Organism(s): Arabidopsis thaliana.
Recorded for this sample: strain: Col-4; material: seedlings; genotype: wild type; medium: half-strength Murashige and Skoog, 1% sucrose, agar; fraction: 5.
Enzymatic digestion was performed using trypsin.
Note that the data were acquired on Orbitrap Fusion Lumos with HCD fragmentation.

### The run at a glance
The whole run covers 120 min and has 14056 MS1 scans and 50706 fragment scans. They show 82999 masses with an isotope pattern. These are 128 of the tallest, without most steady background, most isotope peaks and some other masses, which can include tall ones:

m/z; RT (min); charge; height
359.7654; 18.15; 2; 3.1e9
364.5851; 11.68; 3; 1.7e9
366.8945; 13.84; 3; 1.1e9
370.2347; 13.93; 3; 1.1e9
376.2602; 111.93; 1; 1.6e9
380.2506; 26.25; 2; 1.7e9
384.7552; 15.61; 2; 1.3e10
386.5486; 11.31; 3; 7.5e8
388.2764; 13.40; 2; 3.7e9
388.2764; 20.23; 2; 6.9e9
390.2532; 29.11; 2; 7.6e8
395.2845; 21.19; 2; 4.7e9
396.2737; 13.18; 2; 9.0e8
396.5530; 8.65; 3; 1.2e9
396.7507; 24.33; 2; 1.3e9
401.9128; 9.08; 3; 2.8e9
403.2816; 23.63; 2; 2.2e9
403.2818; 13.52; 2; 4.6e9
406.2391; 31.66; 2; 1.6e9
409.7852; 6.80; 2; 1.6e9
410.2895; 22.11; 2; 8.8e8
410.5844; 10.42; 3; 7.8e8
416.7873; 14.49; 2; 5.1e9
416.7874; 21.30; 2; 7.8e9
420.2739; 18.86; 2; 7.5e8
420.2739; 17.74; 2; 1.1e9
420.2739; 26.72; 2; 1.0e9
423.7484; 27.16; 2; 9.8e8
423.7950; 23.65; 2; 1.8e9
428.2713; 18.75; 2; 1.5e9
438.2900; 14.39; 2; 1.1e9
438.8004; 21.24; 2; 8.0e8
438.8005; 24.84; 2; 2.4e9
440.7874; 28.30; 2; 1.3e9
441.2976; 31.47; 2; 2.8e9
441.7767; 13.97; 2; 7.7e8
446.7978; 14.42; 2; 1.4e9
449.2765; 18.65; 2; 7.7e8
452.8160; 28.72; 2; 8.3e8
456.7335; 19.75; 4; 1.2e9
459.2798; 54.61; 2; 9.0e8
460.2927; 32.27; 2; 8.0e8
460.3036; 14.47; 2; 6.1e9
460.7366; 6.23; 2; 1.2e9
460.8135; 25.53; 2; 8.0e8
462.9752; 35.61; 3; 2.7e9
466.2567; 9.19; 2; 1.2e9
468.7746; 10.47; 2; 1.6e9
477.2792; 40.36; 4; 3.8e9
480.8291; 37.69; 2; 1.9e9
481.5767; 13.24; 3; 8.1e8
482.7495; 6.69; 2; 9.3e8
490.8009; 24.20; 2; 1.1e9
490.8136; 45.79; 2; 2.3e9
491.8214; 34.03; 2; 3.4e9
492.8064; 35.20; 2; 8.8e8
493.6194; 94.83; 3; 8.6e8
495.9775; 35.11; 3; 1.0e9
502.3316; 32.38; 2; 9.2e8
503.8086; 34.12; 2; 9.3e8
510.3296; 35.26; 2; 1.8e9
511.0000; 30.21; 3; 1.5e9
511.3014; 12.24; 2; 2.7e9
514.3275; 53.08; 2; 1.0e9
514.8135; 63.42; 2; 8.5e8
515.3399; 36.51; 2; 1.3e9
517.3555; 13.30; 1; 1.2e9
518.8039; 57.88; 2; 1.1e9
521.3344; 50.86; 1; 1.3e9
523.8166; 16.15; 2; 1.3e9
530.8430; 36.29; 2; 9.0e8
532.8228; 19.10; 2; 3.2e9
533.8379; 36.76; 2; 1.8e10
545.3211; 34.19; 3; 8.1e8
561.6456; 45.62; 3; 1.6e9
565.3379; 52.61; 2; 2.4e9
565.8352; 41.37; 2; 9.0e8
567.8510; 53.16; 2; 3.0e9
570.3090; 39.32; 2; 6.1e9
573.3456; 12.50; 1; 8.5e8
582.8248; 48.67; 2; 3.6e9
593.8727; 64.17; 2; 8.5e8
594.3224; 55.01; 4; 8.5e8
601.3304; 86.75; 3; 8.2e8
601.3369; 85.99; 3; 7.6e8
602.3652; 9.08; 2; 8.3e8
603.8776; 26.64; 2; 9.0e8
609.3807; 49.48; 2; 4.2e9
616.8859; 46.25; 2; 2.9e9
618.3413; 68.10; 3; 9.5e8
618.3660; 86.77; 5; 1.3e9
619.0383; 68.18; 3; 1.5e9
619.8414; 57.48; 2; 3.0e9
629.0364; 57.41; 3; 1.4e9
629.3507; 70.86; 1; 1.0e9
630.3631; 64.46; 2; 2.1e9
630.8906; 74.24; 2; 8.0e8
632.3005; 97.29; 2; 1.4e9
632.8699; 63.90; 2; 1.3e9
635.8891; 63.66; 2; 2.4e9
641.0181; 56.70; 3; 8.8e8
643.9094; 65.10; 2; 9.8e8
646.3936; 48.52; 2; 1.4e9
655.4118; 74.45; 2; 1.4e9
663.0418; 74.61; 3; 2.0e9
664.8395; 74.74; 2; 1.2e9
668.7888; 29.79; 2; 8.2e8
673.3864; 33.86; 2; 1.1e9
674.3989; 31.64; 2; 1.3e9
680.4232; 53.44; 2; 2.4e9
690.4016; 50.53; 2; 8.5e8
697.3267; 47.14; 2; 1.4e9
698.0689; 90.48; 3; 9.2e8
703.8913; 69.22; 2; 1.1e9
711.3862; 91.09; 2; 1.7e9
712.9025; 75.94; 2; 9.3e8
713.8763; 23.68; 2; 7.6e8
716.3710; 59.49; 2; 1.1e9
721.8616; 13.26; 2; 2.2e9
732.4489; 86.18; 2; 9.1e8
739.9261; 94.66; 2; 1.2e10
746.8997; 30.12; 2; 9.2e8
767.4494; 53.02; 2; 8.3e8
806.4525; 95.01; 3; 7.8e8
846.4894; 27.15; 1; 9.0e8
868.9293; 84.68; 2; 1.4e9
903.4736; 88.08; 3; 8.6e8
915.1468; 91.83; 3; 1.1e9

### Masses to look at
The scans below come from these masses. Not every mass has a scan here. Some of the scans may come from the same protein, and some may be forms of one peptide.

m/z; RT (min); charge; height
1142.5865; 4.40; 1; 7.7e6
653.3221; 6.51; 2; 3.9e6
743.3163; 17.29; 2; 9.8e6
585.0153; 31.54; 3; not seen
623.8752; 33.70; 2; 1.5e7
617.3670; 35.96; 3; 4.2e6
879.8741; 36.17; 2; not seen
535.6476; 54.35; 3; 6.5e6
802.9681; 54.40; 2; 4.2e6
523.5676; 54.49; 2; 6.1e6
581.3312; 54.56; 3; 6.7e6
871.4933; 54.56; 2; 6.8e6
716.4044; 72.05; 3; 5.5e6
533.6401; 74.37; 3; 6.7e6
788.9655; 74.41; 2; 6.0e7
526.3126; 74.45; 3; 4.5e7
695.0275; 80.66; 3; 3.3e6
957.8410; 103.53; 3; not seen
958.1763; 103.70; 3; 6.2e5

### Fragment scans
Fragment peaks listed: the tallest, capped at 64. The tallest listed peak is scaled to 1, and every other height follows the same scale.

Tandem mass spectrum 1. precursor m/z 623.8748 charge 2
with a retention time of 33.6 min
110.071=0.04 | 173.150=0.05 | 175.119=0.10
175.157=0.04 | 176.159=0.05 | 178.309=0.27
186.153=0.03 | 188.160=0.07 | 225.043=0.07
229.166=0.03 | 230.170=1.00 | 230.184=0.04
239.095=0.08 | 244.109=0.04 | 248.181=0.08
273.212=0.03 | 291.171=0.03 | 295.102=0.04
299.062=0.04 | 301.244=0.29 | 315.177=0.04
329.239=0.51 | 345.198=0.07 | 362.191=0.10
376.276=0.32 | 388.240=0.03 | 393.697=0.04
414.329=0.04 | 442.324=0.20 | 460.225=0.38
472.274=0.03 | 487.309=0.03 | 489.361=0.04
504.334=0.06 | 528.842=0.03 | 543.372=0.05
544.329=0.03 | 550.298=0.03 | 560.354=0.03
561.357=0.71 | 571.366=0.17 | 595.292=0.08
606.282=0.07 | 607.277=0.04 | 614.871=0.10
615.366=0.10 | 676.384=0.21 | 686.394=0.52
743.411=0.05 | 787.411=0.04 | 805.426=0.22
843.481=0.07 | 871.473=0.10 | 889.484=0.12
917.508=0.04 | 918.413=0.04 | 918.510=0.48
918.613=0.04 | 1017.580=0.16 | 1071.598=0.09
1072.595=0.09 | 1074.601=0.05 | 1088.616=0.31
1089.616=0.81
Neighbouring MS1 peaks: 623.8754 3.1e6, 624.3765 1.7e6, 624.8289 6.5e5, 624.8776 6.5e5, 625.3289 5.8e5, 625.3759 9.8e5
Interpreted peaks:
y1 +K[TMT6plex] 376.276
y2 +Q 504.334
y3 +G 561.357
y4 +D 676.384
y5 +E 805.426
y6 +L 918.510
b1 +[TMT6plex]-V 329.239
b2 +L 442.324
b3 +E 571.366
b4 +D 686.394
b5 +G 743.411
b6 +Q 871.473
y2-NH3 487.309
y3-NH3 544.329
y5-H2O 787.411
a1 301.244
a2 414.329
a3 543.372
a6 843.481
precursor-H2O++ 614.871
precursor-NH3++ 615.366
tag ion 230.170
Putative peptide: [TMT6plex]-VLEDGQK[TMT6plex]
Conf.: 0.99
Could also be: none
Protein: Large ribosomal subunit protein uL24c (RPL24, P92959)

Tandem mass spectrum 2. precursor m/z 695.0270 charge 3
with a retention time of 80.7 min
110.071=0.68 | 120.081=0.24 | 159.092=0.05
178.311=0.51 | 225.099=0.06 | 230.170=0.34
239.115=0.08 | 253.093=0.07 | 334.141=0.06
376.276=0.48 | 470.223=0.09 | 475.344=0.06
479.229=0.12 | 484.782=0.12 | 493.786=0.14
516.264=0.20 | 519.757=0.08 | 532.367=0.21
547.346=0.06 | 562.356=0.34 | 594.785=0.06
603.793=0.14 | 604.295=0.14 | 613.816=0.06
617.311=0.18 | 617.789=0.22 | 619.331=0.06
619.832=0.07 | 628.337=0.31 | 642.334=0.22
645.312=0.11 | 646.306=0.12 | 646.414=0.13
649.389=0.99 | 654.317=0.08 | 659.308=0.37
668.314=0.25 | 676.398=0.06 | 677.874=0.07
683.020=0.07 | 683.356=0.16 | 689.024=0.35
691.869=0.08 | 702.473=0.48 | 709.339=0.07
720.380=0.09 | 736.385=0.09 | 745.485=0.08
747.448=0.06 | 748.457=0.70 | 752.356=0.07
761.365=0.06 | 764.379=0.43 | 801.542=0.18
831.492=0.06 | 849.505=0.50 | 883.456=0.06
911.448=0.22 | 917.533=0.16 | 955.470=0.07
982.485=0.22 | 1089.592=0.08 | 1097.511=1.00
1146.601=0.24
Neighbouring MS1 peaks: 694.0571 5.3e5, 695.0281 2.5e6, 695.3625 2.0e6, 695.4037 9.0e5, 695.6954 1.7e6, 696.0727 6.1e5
Interpreted peaks:
y1 +K[TMT6plex] 376.276
y2 +W 562.356
y3 +S 649.389
y4 +V 748.457
y5 +T 849.505
y6++ +H 493.786
b3 +[TMT6plex]-GND 516.264
b4 +T 617.311
b5 +F 764.379
b6 +F 911.448
b7 +A 982.485
b8 +D 1097.511
b9++ +H 617.789
b10++ +T 668.314
b12++ +VS 761.365
y5-H2O 831.492
y6-H2O++ 484.782
b10-H2O++ 659.308
b11-NH3++ 709.339
b12-H2O++ 752.356
a5 736.385
a6 883.456
precursor-H2O+++ 689.024
int(DH-CO) 225.099
int(HT) 239.115
int(DH) 253.093
int(FAD) 334.141
imm H 110.071
imm F 120.081
imm W 159.092
tag ion 230.170
Putative peptide: [TMT6plex]-GNDTFFADHTVSWK[TMT6plex]
Conf.: 0.99
Could also be: none
Protein: DEAD-box ATP-dependent RNA helicase 22 (RH22, Q944S1)

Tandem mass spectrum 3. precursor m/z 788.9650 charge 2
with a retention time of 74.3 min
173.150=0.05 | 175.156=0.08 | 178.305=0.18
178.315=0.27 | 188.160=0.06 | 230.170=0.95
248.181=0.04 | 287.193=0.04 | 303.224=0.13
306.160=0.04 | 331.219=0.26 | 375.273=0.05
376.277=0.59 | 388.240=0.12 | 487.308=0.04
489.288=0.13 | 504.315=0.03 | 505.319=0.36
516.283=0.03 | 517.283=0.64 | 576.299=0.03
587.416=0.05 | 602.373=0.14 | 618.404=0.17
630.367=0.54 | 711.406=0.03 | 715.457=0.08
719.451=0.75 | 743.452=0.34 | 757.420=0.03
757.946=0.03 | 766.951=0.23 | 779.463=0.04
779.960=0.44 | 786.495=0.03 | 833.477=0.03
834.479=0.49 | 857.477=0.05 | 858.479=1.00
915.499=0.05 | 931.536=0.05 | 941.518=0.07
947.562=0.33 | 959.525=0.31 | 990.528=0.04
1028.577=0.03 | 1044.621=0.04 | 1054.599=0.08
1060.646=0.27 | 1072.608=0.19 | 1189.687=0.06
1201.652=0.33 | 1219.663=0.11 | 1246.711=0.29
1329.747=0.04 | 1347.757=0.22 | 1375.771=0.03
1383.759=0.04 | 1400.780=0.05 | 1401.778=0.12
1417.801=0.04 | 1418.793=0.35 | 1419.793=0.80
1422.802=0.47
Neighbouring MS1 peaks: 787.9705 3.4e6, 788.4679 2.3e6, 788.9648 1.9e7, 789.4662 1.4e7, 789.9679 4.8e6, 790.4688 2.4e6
Interpreted peaks:
y1 +K[TMT6plex] 376.277
y2 +E 505.319
y3 +I 618.404
y4 +T 719.451
y5 +D 834.479
y6 +I 947.562
y7 +L 1060.646
y8 +E 1189.687
y9 +G 1246.711
b1 +[TMT6plex]-T 331.219
b2 +G 388.240
b3 +E 517.283
b4 +L 630.367
b5 +I 743.452
b6 +D 858.479
b7 +T 959.525
b8 +I 1072.608
b9 +E 1201.652
y2-H2O 487.308
b7-H2O 941.518
b8-H2O 1054.599
a1 303.224
a3 489.288
a4 602.373
a5 715.457
a7 931.536
a8 1044.621
precursor-H2O++ 779.960
tag ion 230.170
Putative peptide: [TMT6plex]-TGELIDTIEK[TMT6plex]
Conf.: 0.99
Could also be: none
Protein: Large ribosomal subunit protein uL24c (RPL24, P92959)

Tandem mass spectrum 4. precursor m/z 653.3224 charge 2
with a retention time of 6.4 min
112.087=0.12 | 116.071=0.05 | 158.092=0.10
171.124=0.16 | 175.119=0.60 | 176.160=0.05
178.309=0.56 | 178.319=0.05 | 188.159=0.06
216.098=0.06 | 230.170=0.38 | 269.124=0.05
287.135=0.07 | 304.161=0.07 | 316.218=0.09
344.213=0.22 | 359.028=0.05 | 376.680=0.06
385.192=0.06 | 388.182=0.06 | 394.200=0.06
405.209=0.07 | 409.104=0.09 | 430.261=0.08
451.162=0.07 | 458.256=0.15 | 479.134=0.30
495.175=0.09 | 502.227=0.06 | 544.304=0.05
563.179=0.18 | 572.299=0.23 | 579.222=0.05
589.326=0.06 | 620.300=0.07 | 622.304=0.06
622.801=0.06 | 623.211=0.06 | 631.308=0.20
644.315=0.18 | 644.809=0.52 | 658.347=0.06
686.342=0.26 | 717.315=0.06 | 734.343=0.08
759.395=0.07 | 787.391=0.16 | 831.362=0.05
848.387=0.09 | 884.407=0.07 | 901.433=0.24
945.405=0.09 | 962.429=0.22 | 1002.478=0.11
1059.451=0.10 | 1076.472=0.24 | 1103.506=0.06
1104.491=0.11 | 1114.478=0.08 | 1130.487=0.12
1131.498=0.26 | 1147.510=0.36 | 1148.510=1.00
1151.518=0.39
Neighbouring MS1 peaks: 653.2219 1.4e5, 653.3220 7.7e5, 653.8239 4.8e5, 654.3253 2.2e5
Interpreted peaks:
y1 +R 175.119
y2 +E 304.161
y3 +T 405.209
y5 +TN 620.300
y6 +N 734.343
y7 +N 848.387
y8 +N 962.429
b1 +[TMT6plex]-N 344.213
b2 +N 458.256
b3 +N 572.299
b4 +N 686.342
b5 +T 787.391
b6 +N 901.433
b7 +T 1002.478
y1-NH3 158.092
y2-NH3 287.135
y3-NH3 388.182
y4-NH3 502.227
y6-NH3 717.315
y7-NH3 831.362
y8-NH3 945.405
b6-NH3 884.407
a1 316.218
a2 430.261
a3 544.304
a4 658.347
a5 759.395
precursor-H2O++ 644.315
precursor-NH3++ 644.809
int(NT) 216.098
imm R-NH3 112.087
tag ion 230.170
Putative peptide: [TMT6plex]-NNNNTNTER
Conf.: 0.99
Could also be: none
Protein: DEAD-box ATP-dependent RNA helicase 22 (RH22, Q944S1)

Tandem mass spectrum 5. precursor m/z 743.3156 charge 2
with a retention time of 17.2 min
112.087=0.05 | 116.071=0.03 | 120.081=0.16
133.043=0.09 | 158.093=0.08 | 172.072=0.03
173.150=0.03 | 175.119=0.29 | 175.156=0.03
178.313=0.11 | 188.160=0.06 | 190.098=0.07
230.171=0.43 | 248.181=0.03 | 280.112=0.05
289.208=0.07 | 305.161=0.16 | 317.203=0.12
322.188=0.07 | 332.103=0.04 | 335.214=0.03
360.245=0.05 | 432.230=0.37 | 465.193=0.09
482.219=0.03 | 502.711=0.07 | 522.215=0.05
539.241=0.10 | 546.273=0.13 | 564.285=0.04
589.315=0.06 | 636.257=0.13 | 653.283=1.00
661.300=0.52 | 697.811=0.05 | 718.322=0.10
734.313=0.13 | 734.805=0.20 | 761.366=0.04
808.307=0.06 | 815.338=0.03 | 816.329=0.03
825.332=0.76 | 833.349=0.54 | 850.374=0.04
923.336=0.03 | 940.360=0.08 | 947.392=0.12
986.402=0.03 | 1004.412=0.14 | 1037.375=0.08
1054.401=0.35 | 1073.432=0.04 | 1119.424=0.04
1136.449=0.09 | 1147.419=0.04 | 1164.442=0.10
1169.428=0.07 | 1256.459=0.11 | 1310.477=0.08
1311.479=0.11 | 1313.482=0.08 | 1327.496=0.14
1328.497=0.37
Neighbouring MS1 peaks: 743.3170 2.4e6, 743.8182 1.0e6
Interpreted peaks:
y1 +R 175.119
y2 +F 322.188
y3 +C[Carbamidomethyl] 482.219
y4 +G 539.241
y5 +N 653.283
y7 +GD 825.332
y8 +D 940.360
y9 +N 1054.401
y10 +D 1169.428
b1 +[TMT6plex]-S 317.203
b2 +D 432.230
b3 +N 546.273
b4 +D 661.300
b5 +G 718.322
b6 +D 833.349
b7 +N 947.392
b8 +G 1004.412
b9 +C[Carbamidomethyl] 1164.442
y1-NH3 158.093
y2-NH3 305.161
y3-NH3 465.193
y4-NH3 522.215
y5-NH3 636.257
y7-NH3 808.307
y8-NH3 923.336
y9-NH3 1037.375
b6-H2O 815.338
b6-NH3 816.329
b8-H2O 986.402
b9-NH3 1147.419
a1 289.208
a9 1136.449
precursor-H2O++ 734.313
precursor-NH3++ 734.805
int(NG) 172.072
int(NGC[Carbamidomethyl]) 332.103
imm R-NH3 112.087
imm F 120.081
imm C(cam) 133.043
tag ion 230.171
Putative peptide: [TMT6plex]-SDNDGDNGC[Carbamidomethyl]FR
Conf.: 0.99
Could also be: none
Protein: Serine carboxypeptidase-like 34 (SCPL34, Q0WPR4)

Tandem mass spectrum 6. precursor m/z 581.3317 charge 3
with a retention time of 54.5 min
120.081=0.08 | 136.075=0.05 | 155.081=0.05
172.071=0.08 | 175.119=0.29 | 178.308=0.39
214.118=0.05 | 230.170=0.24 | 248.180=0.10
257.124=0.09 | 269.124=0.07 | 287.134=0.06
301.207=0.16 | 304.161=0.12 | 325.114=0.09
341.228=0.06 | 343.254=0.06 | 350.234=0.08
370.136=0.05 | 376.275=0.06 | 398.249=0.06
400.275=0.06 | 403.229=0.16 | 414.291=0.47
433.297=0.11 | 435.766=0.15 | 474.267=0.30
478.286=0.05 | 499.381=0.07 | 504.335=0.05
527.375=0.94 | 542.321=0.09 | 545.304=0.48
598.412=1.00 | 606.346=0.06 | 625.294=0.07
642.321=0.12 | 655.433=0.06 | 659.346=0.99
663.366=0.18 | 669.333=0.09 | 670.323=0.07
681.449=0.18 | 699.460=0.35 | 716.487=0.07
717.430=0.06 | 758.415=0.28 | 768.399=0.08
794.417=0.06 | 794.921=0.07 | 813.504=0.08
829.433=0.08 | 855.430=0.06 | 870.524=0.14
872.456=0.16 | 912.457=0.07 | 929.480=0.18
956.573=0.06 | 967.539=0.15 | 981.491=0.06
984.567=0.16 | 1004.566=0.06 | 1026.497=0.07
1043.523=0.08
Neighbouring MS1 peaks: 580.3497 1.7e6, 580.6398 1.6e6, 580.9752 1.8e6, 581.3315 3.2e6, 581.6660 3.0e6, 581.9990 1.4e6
Interpreted peaks:
y1 +R 175.119
y2 +E 304.161
y3 +V 403.229
y4 +A 474.267
y5 +A 545.304
y6 +N 659.346
y7 +V 758.415
y8 +N 872.456
y9 +G 929.480
y10 +N 1043.523
b1 +[TMT6plex]-A 301.207
b2 +L 414.291
b3 +L 527.375
b4 +A 598.412
b5 +T 699.460
b6 +N 813.504
b7 +G 870.524
b8 +N 984.567
y2-NH3 287.134
y6-NH3 642.321
y8-NH3 855.430
y9-NH3 912.457
y10-NH3 1026.497
b5-H2O 681.449
b8-NH3 967.539
a3 499.381
a8 956.573
int(NG) 172.071
int(NV) 214.118
int(NAA) 257.124
tag ion 230.170
Putative peptide: [TMT6plex]-ALLATNGNVNAAVER
Conf.: 0.99
Could also be: none
Protein: Ubiquitin domain-containing protein DSK2b (DSK2B, Q9SII8) (or a close relative)

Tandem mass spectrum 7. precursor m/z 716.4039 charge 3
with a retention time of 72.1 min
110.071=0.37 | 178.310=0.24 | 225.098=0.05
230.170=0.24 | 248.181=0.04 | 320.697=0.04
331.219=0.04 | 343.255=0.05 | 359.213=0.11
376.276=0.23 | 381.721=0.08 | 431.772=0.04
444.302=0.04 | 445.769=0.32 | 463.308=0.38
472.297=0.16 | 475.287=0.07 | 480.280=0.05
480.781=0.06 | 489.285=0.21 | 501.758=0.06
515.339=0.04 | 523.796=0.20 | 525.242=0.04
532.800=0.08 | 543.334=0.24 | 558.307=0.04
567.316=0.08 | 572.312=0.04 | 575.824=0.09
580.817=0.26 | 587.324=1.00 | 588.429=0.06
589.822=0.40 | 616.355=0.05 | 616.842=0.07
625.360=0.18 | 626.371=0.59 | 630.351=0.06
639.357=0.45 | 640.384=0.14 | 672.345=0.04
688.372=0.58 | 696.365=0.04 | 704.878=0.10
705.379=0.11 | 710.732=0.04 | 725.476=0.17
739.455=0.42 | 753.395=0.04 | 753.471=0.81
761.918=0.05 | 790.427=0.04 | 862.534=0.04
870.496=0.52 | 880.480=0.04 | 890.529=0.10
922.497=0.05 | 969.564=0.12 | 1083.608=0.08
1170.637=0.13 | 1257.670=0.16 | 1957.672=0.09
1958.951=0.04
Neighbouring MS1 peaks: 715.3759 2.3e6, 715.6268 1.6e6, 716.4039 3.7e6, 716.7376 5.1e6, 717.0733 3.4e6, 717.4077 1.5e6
Interpreted peaks:
y1 +K[TMT6plex] 376.276
y2 +S 463.308
y3 +Y 626.371
y4 +L 739.455
y5 +M 870.496
y6 +V 969.564
y7 +N 1083.608
y8 +S 1170.637
y9 +S 1257.670
b1 +[TMT6plex]-I 343.255
b2 +E 472.297
b3 +A 543.334
b4 +P 640.384
b5 +I 753.471
b6 +H 890.529
b6++ 445.769
b7++ +S 489.285
b8++ +S 532.800
b9++ +N 589.822
b10++ +V 639.357
b11++ +M 704.878
b7-H2O++ 480.280
b8-H2O++ 523.796
b9-H2O++ 580.817
b10-H2O++ 630.351
b11-NH3++ 696.365
a2 444.302
a3 515.339
a5 725.476
a6 862.534
precursor-NH3+++ 710.732
int(HS) 225.098
imm H 110.071
tag ion 230.170
b7-H2O++ M+1 480.781
b11++ M+1 705.379
Putative peptide: [TMT6plex]-IEAPIHSSNVMLYSK[TMT6plex]
Conf.: 0.99
Could also be: none
Protein: Large ribosomal subunit protein uL24c (RPL24, P92959)

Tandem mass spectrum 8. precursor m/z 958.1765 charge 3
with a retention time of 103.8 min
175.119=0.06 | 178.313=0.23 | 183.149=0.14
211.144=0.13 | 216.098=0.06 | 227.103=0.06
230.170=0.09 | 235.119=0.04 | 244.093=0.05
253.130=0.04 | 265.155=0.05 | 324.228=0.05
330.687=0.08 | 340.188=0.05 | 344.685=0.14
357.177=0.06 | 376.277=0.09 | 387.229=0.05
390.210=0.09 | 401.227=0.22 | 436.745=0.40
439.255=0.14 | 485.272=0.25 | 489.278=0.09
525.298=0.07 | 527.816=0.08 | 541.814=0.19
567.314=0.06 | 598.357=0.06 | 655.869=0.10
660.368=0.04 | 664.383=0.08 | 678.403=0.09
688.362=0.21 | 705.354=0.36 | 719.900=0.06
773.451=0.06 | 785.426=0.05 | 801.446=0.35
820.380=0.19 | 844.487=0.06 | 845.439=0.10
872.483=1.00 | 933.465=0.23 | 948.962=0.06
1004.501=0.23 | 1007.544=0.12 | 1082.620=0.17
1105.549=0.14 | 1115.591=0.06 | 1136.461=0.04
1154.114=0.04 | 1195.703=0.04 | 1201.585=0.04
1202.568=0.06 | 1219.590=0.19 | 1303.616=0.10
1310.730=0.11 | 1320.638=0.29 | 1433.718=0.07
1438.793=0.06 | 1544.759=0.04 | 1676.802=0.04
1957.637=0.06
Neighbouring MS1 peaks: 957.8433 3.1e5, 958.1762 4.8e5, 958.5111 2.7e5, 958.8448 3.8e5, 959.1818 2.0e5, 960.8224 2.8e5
Interpreted peaks:
y1 +R 175.119
y3 +TN 390.210
y4 +V 489.278
y6 +SE 705.354
y7 +D 820.380
y8 +L 933.465
y9 +A 1004.501
y10 +T 1105.549
y11 +N 1219.590
y12 +T 1320.638
y13 +L 1433.718
y15 +DQ 1676.802
b3 +[TMT6plex]-THG 525.298
b4 +Y 688.362
b4++ 344.685
b5 +L 801.446
b5++ 401.227
b6 +A 872.483
b6++ 436.745
b7++ +P 485.272
b8 +I 1082.620
b8++ 541.814
b9 +I 1195.703
b9++ 598.357
b10 +D 1310.730
b10++ 655.869
b11 +Q 1438.793
b11++ 719.900
y11-H2O 1201.585
y11-NH3 1202.568
y12-NH3 1303.616
y14-NH3 1544.759
a4 660.368
a5 773.451
a6 844.487
int(PI-CO) 183.149
int(PI) 211.144
int(TN) 216.098
int(DQ) 244.093
int(PII) 324.228
int(IDQ) 357.177
int(PIID) 439.255
int(PIIDQ) 567.314
tag ion 230.170
Putative peptide: [TMT6plex]-THGYLAPIIDQLTNTALDSEVTNR as its M+1 isotope
Conf.: 0.99
Could also be: none
Protein: DEAD-box ATP-dependent RNA helicase 22 (RH22, Q944S1)

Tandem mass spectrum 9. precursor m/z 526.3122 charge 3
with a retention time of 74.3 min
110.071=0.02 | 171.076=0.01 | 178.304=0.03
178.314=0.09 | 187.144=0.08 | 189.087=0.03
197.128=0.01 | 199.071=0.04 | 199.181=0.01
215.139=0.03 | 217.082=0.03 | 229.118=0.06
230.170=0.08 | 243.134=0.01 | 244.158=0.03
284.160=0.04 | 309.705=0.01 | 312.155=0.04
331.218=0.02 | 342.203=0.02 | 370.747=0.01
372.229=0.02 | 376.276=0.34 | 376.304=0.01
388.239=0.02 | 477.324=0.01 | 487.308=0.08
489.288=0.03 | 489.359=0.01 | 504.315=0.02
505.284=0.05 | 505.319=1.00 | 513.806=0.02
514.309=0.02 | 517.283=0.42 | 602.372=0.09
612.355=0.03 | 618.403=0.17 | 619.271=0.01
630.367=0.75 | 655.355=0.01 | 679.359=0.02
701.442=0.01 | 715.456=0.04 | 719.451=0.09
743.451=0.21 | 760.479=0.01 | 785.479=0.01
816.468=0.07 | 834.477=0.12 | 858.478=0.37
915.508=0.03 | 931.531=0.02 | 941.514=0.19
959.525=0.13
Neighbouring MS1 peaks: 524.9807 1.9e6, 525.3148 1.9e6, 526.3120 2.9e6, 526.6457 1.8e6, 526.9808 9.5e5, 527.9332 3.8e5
Same neutral mass as scan 3, in a different charge state and at about the same time. Shared peaks include scan 3's b5, b6, b7, y1, y2, y3, y4 and y5.
Interpreted peaks:
y1 +K[TMT6plex] 376.276
y2 +E 505.319
y3 +I 618.403
y3++ 309.705
y4 +T 719.451
y5 +D 834.477
b1 +[TMT6plex]-T 331.218
b2 +G 388.239
b3 +E 517.283
b4 +L 630.367
b5 +I 743.451
b6 +D 858.478
b7 +T 959.525
y2-H2O 487.308
y2-H2O++ 244.158
y4-H2O 701.442
y5-H2O 816.468
b4-H2O 612.355
b7-H2O 941.514
a3 489.288
a4 602.372
a5 715.456
a7 931.531
int(TI-CO) 187.144
int(DT-CO) 189.087
int(TI-H2O) 197.128
int(DT-H2O) 199.071
int(TI) 215.139
int(DT) 217.082
int(ID) 229.118
int(EL) 243.134
int(LID) 342.203
tag ion 230.170
Putative peptide: [TMT6plex]-TGELIDTIEK[TMT6plex]
Conf.: 0.99
Could also be: none
Protein: Large ribosomal subunit protein uL24c (RPL24, P92959)

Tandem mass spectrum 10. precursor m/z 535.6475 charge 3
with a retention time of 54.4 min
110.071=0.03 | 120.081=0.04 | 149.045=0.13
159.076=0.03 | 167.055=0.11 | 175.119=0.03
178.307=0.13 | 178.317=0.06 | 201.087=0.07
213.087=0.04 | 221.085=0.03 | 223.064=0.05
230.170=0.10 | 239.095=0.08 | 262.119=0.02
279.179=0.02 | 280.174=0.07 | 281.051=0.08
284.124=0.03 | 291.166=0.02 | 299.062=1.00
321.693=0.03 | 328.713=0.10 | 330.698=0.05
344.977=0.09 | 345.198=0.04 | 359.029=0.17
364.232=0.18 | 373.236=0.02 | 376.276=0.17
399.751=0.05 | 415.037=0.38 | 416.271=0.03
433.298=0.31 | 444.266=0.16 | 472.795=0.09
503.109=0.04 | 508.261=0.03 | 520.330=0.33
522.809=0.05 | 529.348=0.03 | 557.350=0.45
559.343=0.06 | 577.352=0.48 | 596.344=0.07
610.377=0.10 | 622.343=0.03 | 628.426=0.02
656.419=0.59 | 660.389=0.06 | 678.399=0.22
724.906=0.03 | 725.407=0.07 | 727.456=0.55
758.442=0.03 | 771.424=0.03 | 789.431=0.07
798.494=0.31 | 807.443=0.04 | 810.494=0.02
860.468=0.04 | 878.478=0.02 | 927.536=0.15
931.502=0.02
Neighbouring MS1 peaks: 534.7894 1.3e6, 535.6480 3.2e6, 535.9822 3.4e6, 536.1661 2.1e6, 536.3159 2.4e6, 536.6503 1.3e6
Interpreted peaks:
y1 +K[TMT6plex] 376.276
y2 +G 433.298
y3 +S 520.330
y4 +G 577.352
y5 +T 678.399
y6 +E 807.443
y7 +A 878.478
b1 +[TMT6plex]-D 345.198
b2 +V 444.266
b3 +I 557.350
b4 +V 656.419
b5 +A 727.456
b6 +A 798.494
b7 +E 927.536
y4-H2O 559.343
y4-H2O++ 280.174
y5-H2O 660.389
y5-H2O++ 330.698
y6-H2O 789.431
y7-H2O 860.468
y8-H2O 931.502
a2 416.271
a4 628.426
int(TG) 159.076
int(AE) 201.087
tag ion 230.170
Putative peptide: [TMT6plex]-DVIVAAETGSGK[TMT6plex]
Conf.: 0.99
Could also be: none
Protein: DEAD-box ATP-dependent RNA helicase 22 (RH22, Q944S1)

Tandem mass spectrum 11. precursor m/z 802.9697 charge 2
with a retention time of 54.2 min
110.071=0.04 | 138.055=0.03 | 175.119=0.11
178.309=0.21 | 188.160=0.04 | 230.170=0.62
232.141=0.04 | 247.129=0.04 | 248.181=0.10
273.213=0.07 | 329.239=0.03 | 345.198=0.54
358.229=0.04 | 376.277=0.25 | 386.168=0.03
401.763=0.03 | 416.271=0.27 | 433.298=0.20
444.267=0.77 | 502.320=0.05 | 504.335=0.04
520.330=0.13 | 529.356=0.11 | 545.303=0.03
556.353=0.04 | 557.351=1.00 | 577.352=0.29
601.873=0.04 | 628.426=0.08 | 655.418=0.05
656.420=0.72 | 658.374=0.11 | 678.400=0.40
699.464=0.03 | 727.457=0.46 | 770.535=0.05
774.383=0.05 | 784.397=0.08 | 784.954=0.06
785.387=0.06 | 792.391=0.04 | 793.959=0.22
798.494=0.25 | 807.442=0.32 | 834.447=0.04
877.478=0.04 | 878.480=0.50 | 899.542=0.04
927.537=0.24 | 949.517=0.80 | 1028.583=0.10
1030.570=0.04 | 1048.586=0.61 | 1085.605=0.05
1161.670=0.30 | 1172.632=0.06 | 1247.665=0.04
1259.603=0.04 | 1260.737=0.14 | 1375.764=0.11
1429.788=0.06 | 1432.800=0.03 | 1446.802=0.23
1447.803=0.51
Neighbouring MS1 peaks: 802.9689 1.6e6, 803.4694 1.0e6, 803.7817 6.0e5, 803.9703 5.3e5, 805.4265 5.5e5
The same neutral mass as scan 10, at another charge and at about the same time. Recurring here: that scan's b7, y1, y2, y3, y4, y5, y6 and y7.
Interpreted peaks:
y1 +K[TMT6plex] 376.277
y2 +G 433.298
y3 +S 520.330
y4 +G 577.352
y5 +T 678.400
y6 +E 807.442
y7 +A 878.480
y8 +A 949.517
y9 +V 1048.586
y10 +I 1161.670
y11 +V 1260.737
b1 +[TMT6plex]-D 345.198
b2 +V 444.267
b3 +I 557.351
b4 +V 656.420
b5 +A 727.457
b6 +A 798.494
b7 +E 927.537
b8 +T 1028.583
b9 +G 1085.605
b10 +S 1172.632
y3-H2O 502.320
y9-H2O 1030.570
a2 416.271
a3 529.356
a4 628.426
a5 699.464
a7 899.542
precursor-H2O++ 793.959
tag ion 230.170
Putative peptide: [TMT6plex]-DVIVAAETGSGK[TMT6plex]
Conf.: 0.99
Could also be: none
Protein: DEAD-box ATP-dependent RNA helicase 22 (RH22, Q944S1)

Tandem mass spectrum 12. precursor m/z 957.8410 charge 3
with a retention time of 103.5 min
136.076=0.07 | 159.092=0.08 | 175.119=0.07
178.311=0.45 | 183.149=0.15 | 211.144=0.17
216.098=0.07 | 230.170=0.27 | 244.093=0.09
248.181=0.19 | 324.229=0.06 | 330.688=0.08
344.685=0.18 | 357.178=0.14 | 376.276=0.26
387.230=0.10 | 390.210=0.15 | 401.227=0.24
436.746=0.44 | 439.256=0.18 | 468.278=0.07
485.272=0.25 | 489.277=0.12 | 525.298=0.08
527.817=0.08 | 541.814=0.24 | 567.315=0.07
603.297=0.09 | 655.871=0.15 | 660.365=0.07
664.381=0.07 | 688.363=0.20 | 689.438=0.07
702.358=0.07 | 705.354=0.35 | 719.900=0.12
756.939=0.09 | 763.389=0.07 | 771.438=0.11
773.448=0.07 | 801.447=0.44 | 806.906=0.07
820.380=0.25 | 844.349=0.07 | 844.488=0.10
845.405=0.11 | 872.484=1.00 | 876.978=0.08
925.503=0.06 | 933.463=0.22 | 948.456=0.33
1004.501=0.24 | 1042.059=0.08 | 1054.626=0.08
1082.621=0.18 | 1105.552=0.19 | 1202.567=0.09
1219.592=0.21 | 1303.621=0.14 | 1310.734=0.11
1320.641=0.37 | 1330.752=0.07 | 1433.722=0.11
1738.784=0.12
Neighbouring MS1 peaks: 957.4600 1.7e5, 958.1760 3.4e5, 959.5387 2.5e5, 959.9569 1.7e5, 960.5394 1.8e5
Interpreted peaks:
y1 +R 175.119
y3 +TN 390.210
y4 +V 489.277
y6 +SE 705.354
y7 +D 820.380
y8 +L 933.463
y9 +A 1004.501
y10 +T 1105.552
y11 +N 1219.592
y12 +T 1320.641
y13 +L 1433.722
b2 +[TMT6plex]-TH 468.278
b3 +G 525.298
b4 +Y 688.363
b4++ 344.685
b5 +L 801.447
b5++ 401.227
b6 +A 872.484
b6++ 436.746
b7++ +P 485.272
b8 +I 1082.621
b8++ 541.814
b10 +ID 1310.734
b10++ 655.871
b11++ +Q 719.900
y11-NH3 1202.567
y12-NH3 1303.621
b15-H2O++ 925.503
a4 660.365
a5 773.448
a6 844.488
a8 1054.626
int(PI-CO) 183.149
int(PI) 211.144
int(TN) 216.098
int(DQ) 244.093
int(PII) 324.229
int(IDQ) 357.178
int(PIID) 439.256
int(PIIDQ) 567.315
imm Y 136.076
tag ion 230.170
Putative peptide: [TMT6plex]-THGYLAPIIDQLTNTALDSEVTNR
Conf.: 0.99
Could also be: none
Protein: DEAD-box ATP-dependent RNA helicase 22 (RH22, Q944S1)

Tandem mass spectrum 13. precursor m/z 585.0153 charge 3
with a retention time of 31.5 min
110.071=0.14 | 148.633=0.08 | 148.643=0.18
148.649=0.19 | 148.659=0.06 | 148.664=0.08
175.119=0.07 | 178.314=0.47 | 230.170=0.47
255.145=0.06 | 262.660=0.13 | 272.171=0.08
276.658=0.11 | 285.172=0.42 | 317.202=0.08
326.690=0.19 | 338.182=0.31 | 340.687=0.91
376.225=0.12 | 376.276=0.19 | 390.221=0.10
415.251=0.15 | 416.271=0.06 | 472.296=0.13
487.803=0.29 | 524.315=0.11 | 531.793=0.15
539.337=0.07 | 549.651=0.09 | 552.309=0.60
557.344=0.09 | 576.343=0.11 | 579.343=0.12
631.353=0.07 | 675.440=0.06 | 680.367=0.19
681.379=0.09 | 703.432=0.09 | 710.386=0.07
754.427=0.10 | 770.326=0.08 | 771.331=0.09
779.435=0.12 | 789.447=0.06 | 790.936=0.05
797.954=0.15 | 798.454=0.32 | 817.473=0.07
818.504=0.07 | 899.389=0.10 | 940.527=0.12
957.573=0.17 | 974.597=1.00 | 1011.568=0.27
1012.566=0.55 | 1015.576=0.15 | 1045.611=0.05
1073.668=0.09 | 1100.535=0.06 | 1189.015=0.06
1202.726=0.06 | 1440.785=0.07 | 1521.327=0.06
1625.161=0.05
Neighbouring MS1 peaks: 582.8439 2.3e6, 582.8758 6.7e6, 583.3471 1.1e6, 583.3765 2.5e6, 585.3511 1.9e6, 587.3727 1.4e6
Interpreted peaks:
y1 +R 175.119
y2 +P 272.171
y6 974.597
y6++ 487.803
y7 +V 1073.668
b3 +[TMT6plex]-GAG 415.251
b4 +H 552.309
b4++ 276.658
b5 +Q 680.367
b5++ 340.687
b6 +V 779.435
b6++ 390.221
y2-NH3 255.145
y6-NH3 957.573
a4 524.315
precursor-NH3+++ 579.343
int(PTFK[TMT6plex]) 703.432
imm H 110.071
tag ion 230.170
Putative peptide: [TMT6plex]-GAGHQVPTFK[TMT6plex]PR
Conf.: 0.99
Could also be: none
Protein: Serine carboxypeptidase-like 34 (SCPL34, Q0WPR4)

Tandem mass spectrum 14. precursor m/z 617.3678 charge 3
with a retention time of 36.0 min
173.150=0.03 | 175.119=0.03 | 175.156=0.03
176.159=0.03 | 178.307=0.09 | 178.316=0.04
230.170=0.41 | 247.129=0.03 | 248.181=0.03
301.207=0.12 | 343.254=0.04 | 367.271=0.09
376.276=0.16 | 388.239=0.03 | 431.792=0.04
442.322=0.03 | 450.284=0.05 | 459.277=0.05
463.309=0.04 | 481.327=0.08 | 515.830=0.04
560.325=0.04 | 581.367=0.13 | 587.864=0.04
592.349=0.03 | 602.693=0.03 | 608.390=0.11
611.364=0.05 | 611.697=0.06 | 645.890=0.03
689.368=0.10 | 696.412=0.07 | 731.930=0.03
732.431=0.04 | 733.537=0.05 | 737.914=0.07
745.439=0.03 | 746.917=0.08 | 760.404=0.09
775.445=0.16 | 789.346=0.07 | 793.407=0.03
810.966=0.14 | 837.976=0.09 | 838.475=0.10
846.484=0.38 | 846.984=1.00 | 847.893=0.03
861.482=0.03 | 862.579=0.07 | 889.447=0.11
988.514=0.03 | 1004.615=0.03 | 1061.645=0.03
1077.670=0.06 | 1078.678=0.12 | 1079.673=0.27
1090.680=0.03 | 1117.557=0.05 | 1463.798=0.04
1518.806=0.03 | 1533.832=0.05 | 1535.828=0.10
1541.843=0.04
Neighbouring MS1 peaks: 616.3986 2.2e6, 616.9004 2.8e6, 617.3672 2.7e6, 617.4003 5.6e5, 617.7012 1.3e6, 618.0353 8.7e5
Interpreted peaks:
y1 +K[TMT6plex] 376.276
y2 +K[TMT6plex] 733.537
y2++ 367.271
y3 +E 862.579
y3++ 431.792
y4++ +V 481.327
y5 +E 1090.680
y6++ +A 581.367
y7++ +E 645.890
y8++ +T 696.412
y9++ +A 731.930
y10++ +S 775.445
b1 +[TMT6plex]-A 301.207
b2 +S 388.239
b3 +A 459.277
b4 +T 560.325
b5 +E 689.368
b6 +A 760.404
b7 +E 889.447
b8 +V 988.514
b9 +E 1117.557
b10++ +K[TMT6plex] 737.914
precursor-H2O+++ 611.364
precursor-NH3+++ 611.697
tag ion 230.170
y9++ M+1 732.431
Putative peptide: [TMT6plex]-ASATEAEVEK[TMT6plex]K[TMT6plex]
Conf.: 0.99
Could also be: none
Protein: DEAD-box ATP-dependent RNA helicase 22 (RH22, Q944S1)

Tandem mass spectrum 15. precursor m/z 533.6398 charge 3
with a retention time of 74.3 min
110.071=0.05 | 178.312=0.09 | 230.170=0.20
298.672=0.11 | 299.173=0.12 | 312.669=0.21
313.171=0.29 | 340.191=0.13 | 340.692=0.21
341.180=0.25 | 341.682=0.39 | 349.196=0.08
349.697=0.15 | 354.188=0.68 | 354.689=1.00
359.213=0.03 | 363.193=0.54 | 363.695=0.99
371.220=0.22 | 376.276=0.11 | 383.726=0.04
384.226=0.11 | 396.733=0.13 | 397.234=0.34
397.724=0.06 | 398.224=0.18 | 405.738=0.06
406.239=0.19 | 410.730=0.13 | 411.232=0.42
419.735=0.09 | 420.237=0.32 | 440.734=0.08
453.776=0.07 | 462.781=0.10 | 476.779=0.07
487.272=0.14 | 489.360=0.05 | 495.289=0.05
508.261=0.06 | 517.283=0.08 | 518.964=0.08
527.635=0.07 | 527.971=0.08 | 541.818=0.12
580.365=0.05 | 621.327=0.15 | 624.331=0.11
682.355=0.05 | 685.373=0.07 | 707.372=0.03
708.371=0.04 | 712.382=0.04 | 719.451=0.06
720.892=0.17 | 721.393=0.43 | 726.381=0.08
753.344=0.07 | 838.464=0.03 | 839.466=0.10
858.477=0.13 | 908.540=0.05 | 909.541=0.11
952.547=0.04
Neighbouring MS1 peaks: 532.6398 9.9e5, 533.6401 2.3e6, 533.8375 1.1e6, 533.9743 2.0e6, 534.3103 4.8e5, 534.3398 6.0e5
Interpreted peaks: none made
Putative peptide: unidentified

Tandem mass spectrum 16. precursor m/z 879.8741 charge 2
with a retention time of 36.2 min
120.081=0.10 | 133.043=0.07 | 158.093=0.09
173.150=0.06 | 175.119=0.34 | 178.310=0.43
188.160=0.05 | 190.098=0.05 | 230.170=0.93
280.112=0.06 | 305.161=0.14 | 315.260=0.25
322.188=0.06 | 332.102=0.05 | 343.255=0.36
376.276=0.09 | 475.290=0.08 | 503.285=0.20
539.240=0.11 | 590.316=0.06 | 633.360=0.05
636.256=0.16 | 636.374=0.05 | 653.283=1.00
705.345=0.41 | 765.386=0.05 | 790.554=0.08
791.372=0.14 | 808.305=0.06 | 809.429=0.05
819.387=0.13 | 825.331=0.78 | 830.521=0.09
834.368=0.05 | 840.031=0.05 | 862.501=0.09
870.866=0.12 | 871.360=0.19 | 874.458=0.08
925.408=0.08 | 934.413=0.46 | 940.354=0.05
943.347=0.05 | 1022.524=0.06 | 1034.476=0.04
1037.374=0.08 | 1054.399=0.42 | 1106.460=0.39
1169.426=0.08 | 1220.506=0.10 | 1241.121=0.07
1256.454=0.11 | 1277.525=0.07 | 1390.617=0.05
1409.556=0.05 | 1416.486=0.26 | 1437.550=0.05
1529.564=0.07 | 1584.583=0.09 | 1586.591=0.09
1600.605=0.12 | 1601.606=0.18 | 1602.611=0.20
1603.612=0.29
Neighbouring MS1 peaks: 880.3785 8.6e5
Relative to scan 5, this peptide measures about 273.12 Da heavier. Recurring here: scan 5's y1, y2, y4, y5, y7, y8, y9 and y10. Moved by the same mass: scan 5's b1 to 590.316 (b3 here), b2 to 705.345 (b4 here), b3 to 819.387 (b5 here), b4 to 934.413 (b6 here), b6 to 1106.460 (b8 here).
Interpreted peaks:
y1 +R 175.119
y2 +F 322.188
y4 +GC[Carbamidomethyl] 539.240
y5 +N 653.283
y7 +GD 825.331
y8 +D 940.354
y9 +N 1054.399
y10 +D 1169.426
y11 +S 1256.454
y12 +C[Carbamidomethyl] 1416.486
b1 +[TMT6plex]-L 343.255
b2 +C[Carbamidomethyl] 503.285
b3 +S 590.316
b4 +D 705.345
b5 +N 819.387
b6 +D 934.413
b8 +GD 1106.460
b9 +N 1220.506
b10 +G 1277.525
b11 +C[Carbamidomethyl] 1437.550
y1-NH3 158.093
y2-NH3 305.161
y5-NH3 636.256
y7-NH3 808.305
y9-NH3 1037.374
a1 315.260
a2 475.290
a11 1409.556
precursor-H2O++ 870.866
precursor-NH3++ 871.360
int(NGC[Carbamidomethyl]) 332.102
imm F 120.081
imm C(cam) 133.043
tag ion 230.170
Putative peptide: [TMT6plex]-LC[Carbamidomethyl]SDNDGDNGC[Carbamidomethyl]FR
Conf.: 0.99
Could also be: none
Protein: Serine carboxypeptidase-like 34 (SCPL34, Q0WPR4)

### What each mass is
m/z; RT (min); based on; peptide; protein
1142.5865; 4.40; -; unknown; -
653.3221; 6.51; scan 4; [TMT6plex]-NNNNTNTER; RH22
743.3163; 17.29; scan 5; [TMT6plex]-SDNDGDNGC[Carbamidomethyl]FR; SCPL34
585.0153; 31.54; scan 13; [TMT6plex]-GAGHQVPTFK[TMT6plex]PR; SCPL34
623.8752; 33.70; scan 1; [TMT6plex]-VLEDGQK[TMT6plex]; RPL24
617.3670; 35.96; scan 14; [TMT6plex]-ASATEAEVEK[TMT6plex]K[TMT6plex]; RH22
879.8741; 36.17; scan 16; [TMT6plex]-LC[Carbamidomethyl]SDNDGDNGC[Carbamidomethyl]FR; SCPL34
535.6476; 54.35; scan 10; [TMT6plex]-DVIVAAETGSGK[TMT6plex]; RH22
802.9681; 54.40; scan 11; [TMT6plex]-DVIVAAETGSGK[TMT6plex]; RH22
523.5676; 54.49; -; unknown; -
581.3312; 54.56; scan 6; [TMT6plex]-ALLATNGNVNAAVER; DSK2B (or a close relative)
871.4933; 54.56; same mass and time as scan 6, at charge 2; [TMT6plex]-ALLATNGNVNAAVER; DSK2B (or a close relative)
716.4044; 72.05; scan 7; [TMT6plex]-IEAPIHSSNVMLYSK[TMT6plex]; RPL24
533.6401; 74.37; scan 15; unknown; -
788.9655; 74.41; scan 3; [TMT6plex]-TGELIDTIEK[TMT6plex]; RPL24
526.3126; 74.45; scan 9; [TMT6plex]-TGELIDTIEK[TMT6plex]; RPL24
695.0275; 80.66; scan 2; [TMT6plex]-GNDTFFADHTVSWK[TMT6plex]; RH22
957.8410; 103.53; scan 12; [TMT6plex]-THGYLAPIIDQLTNTALDSEVTNR; RH22
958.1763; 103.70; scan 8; [TMT6plex]-THGYLAPIIDQLTNTALDSEVTNR as its M+1 isotope; RH22

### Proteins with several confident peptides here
- Scans 1, 3, 7 and 9: 3 peptides of Large ribosomal subunit protein uL24c (RPL24, P92959). These scans cover residues 129-143, 155-161 and 168-177 of its 198 residues.
- Scans 2, 4, 8, 10, 11, 12 and 14: 5 peptides of DEAD-box ATP-dependent RNA helicase 22 (RH22, Q944S1). These scans cover residues 59-83, 119-154 and 418-426 of its 581 residues.
- Scans 5, 13 and 16: 3 peptides of Serine carboxypeptidase-like 34 (SCPL34, Q0WPR4). These scans cover residues 28-40 and 468-479 of its 499 residues.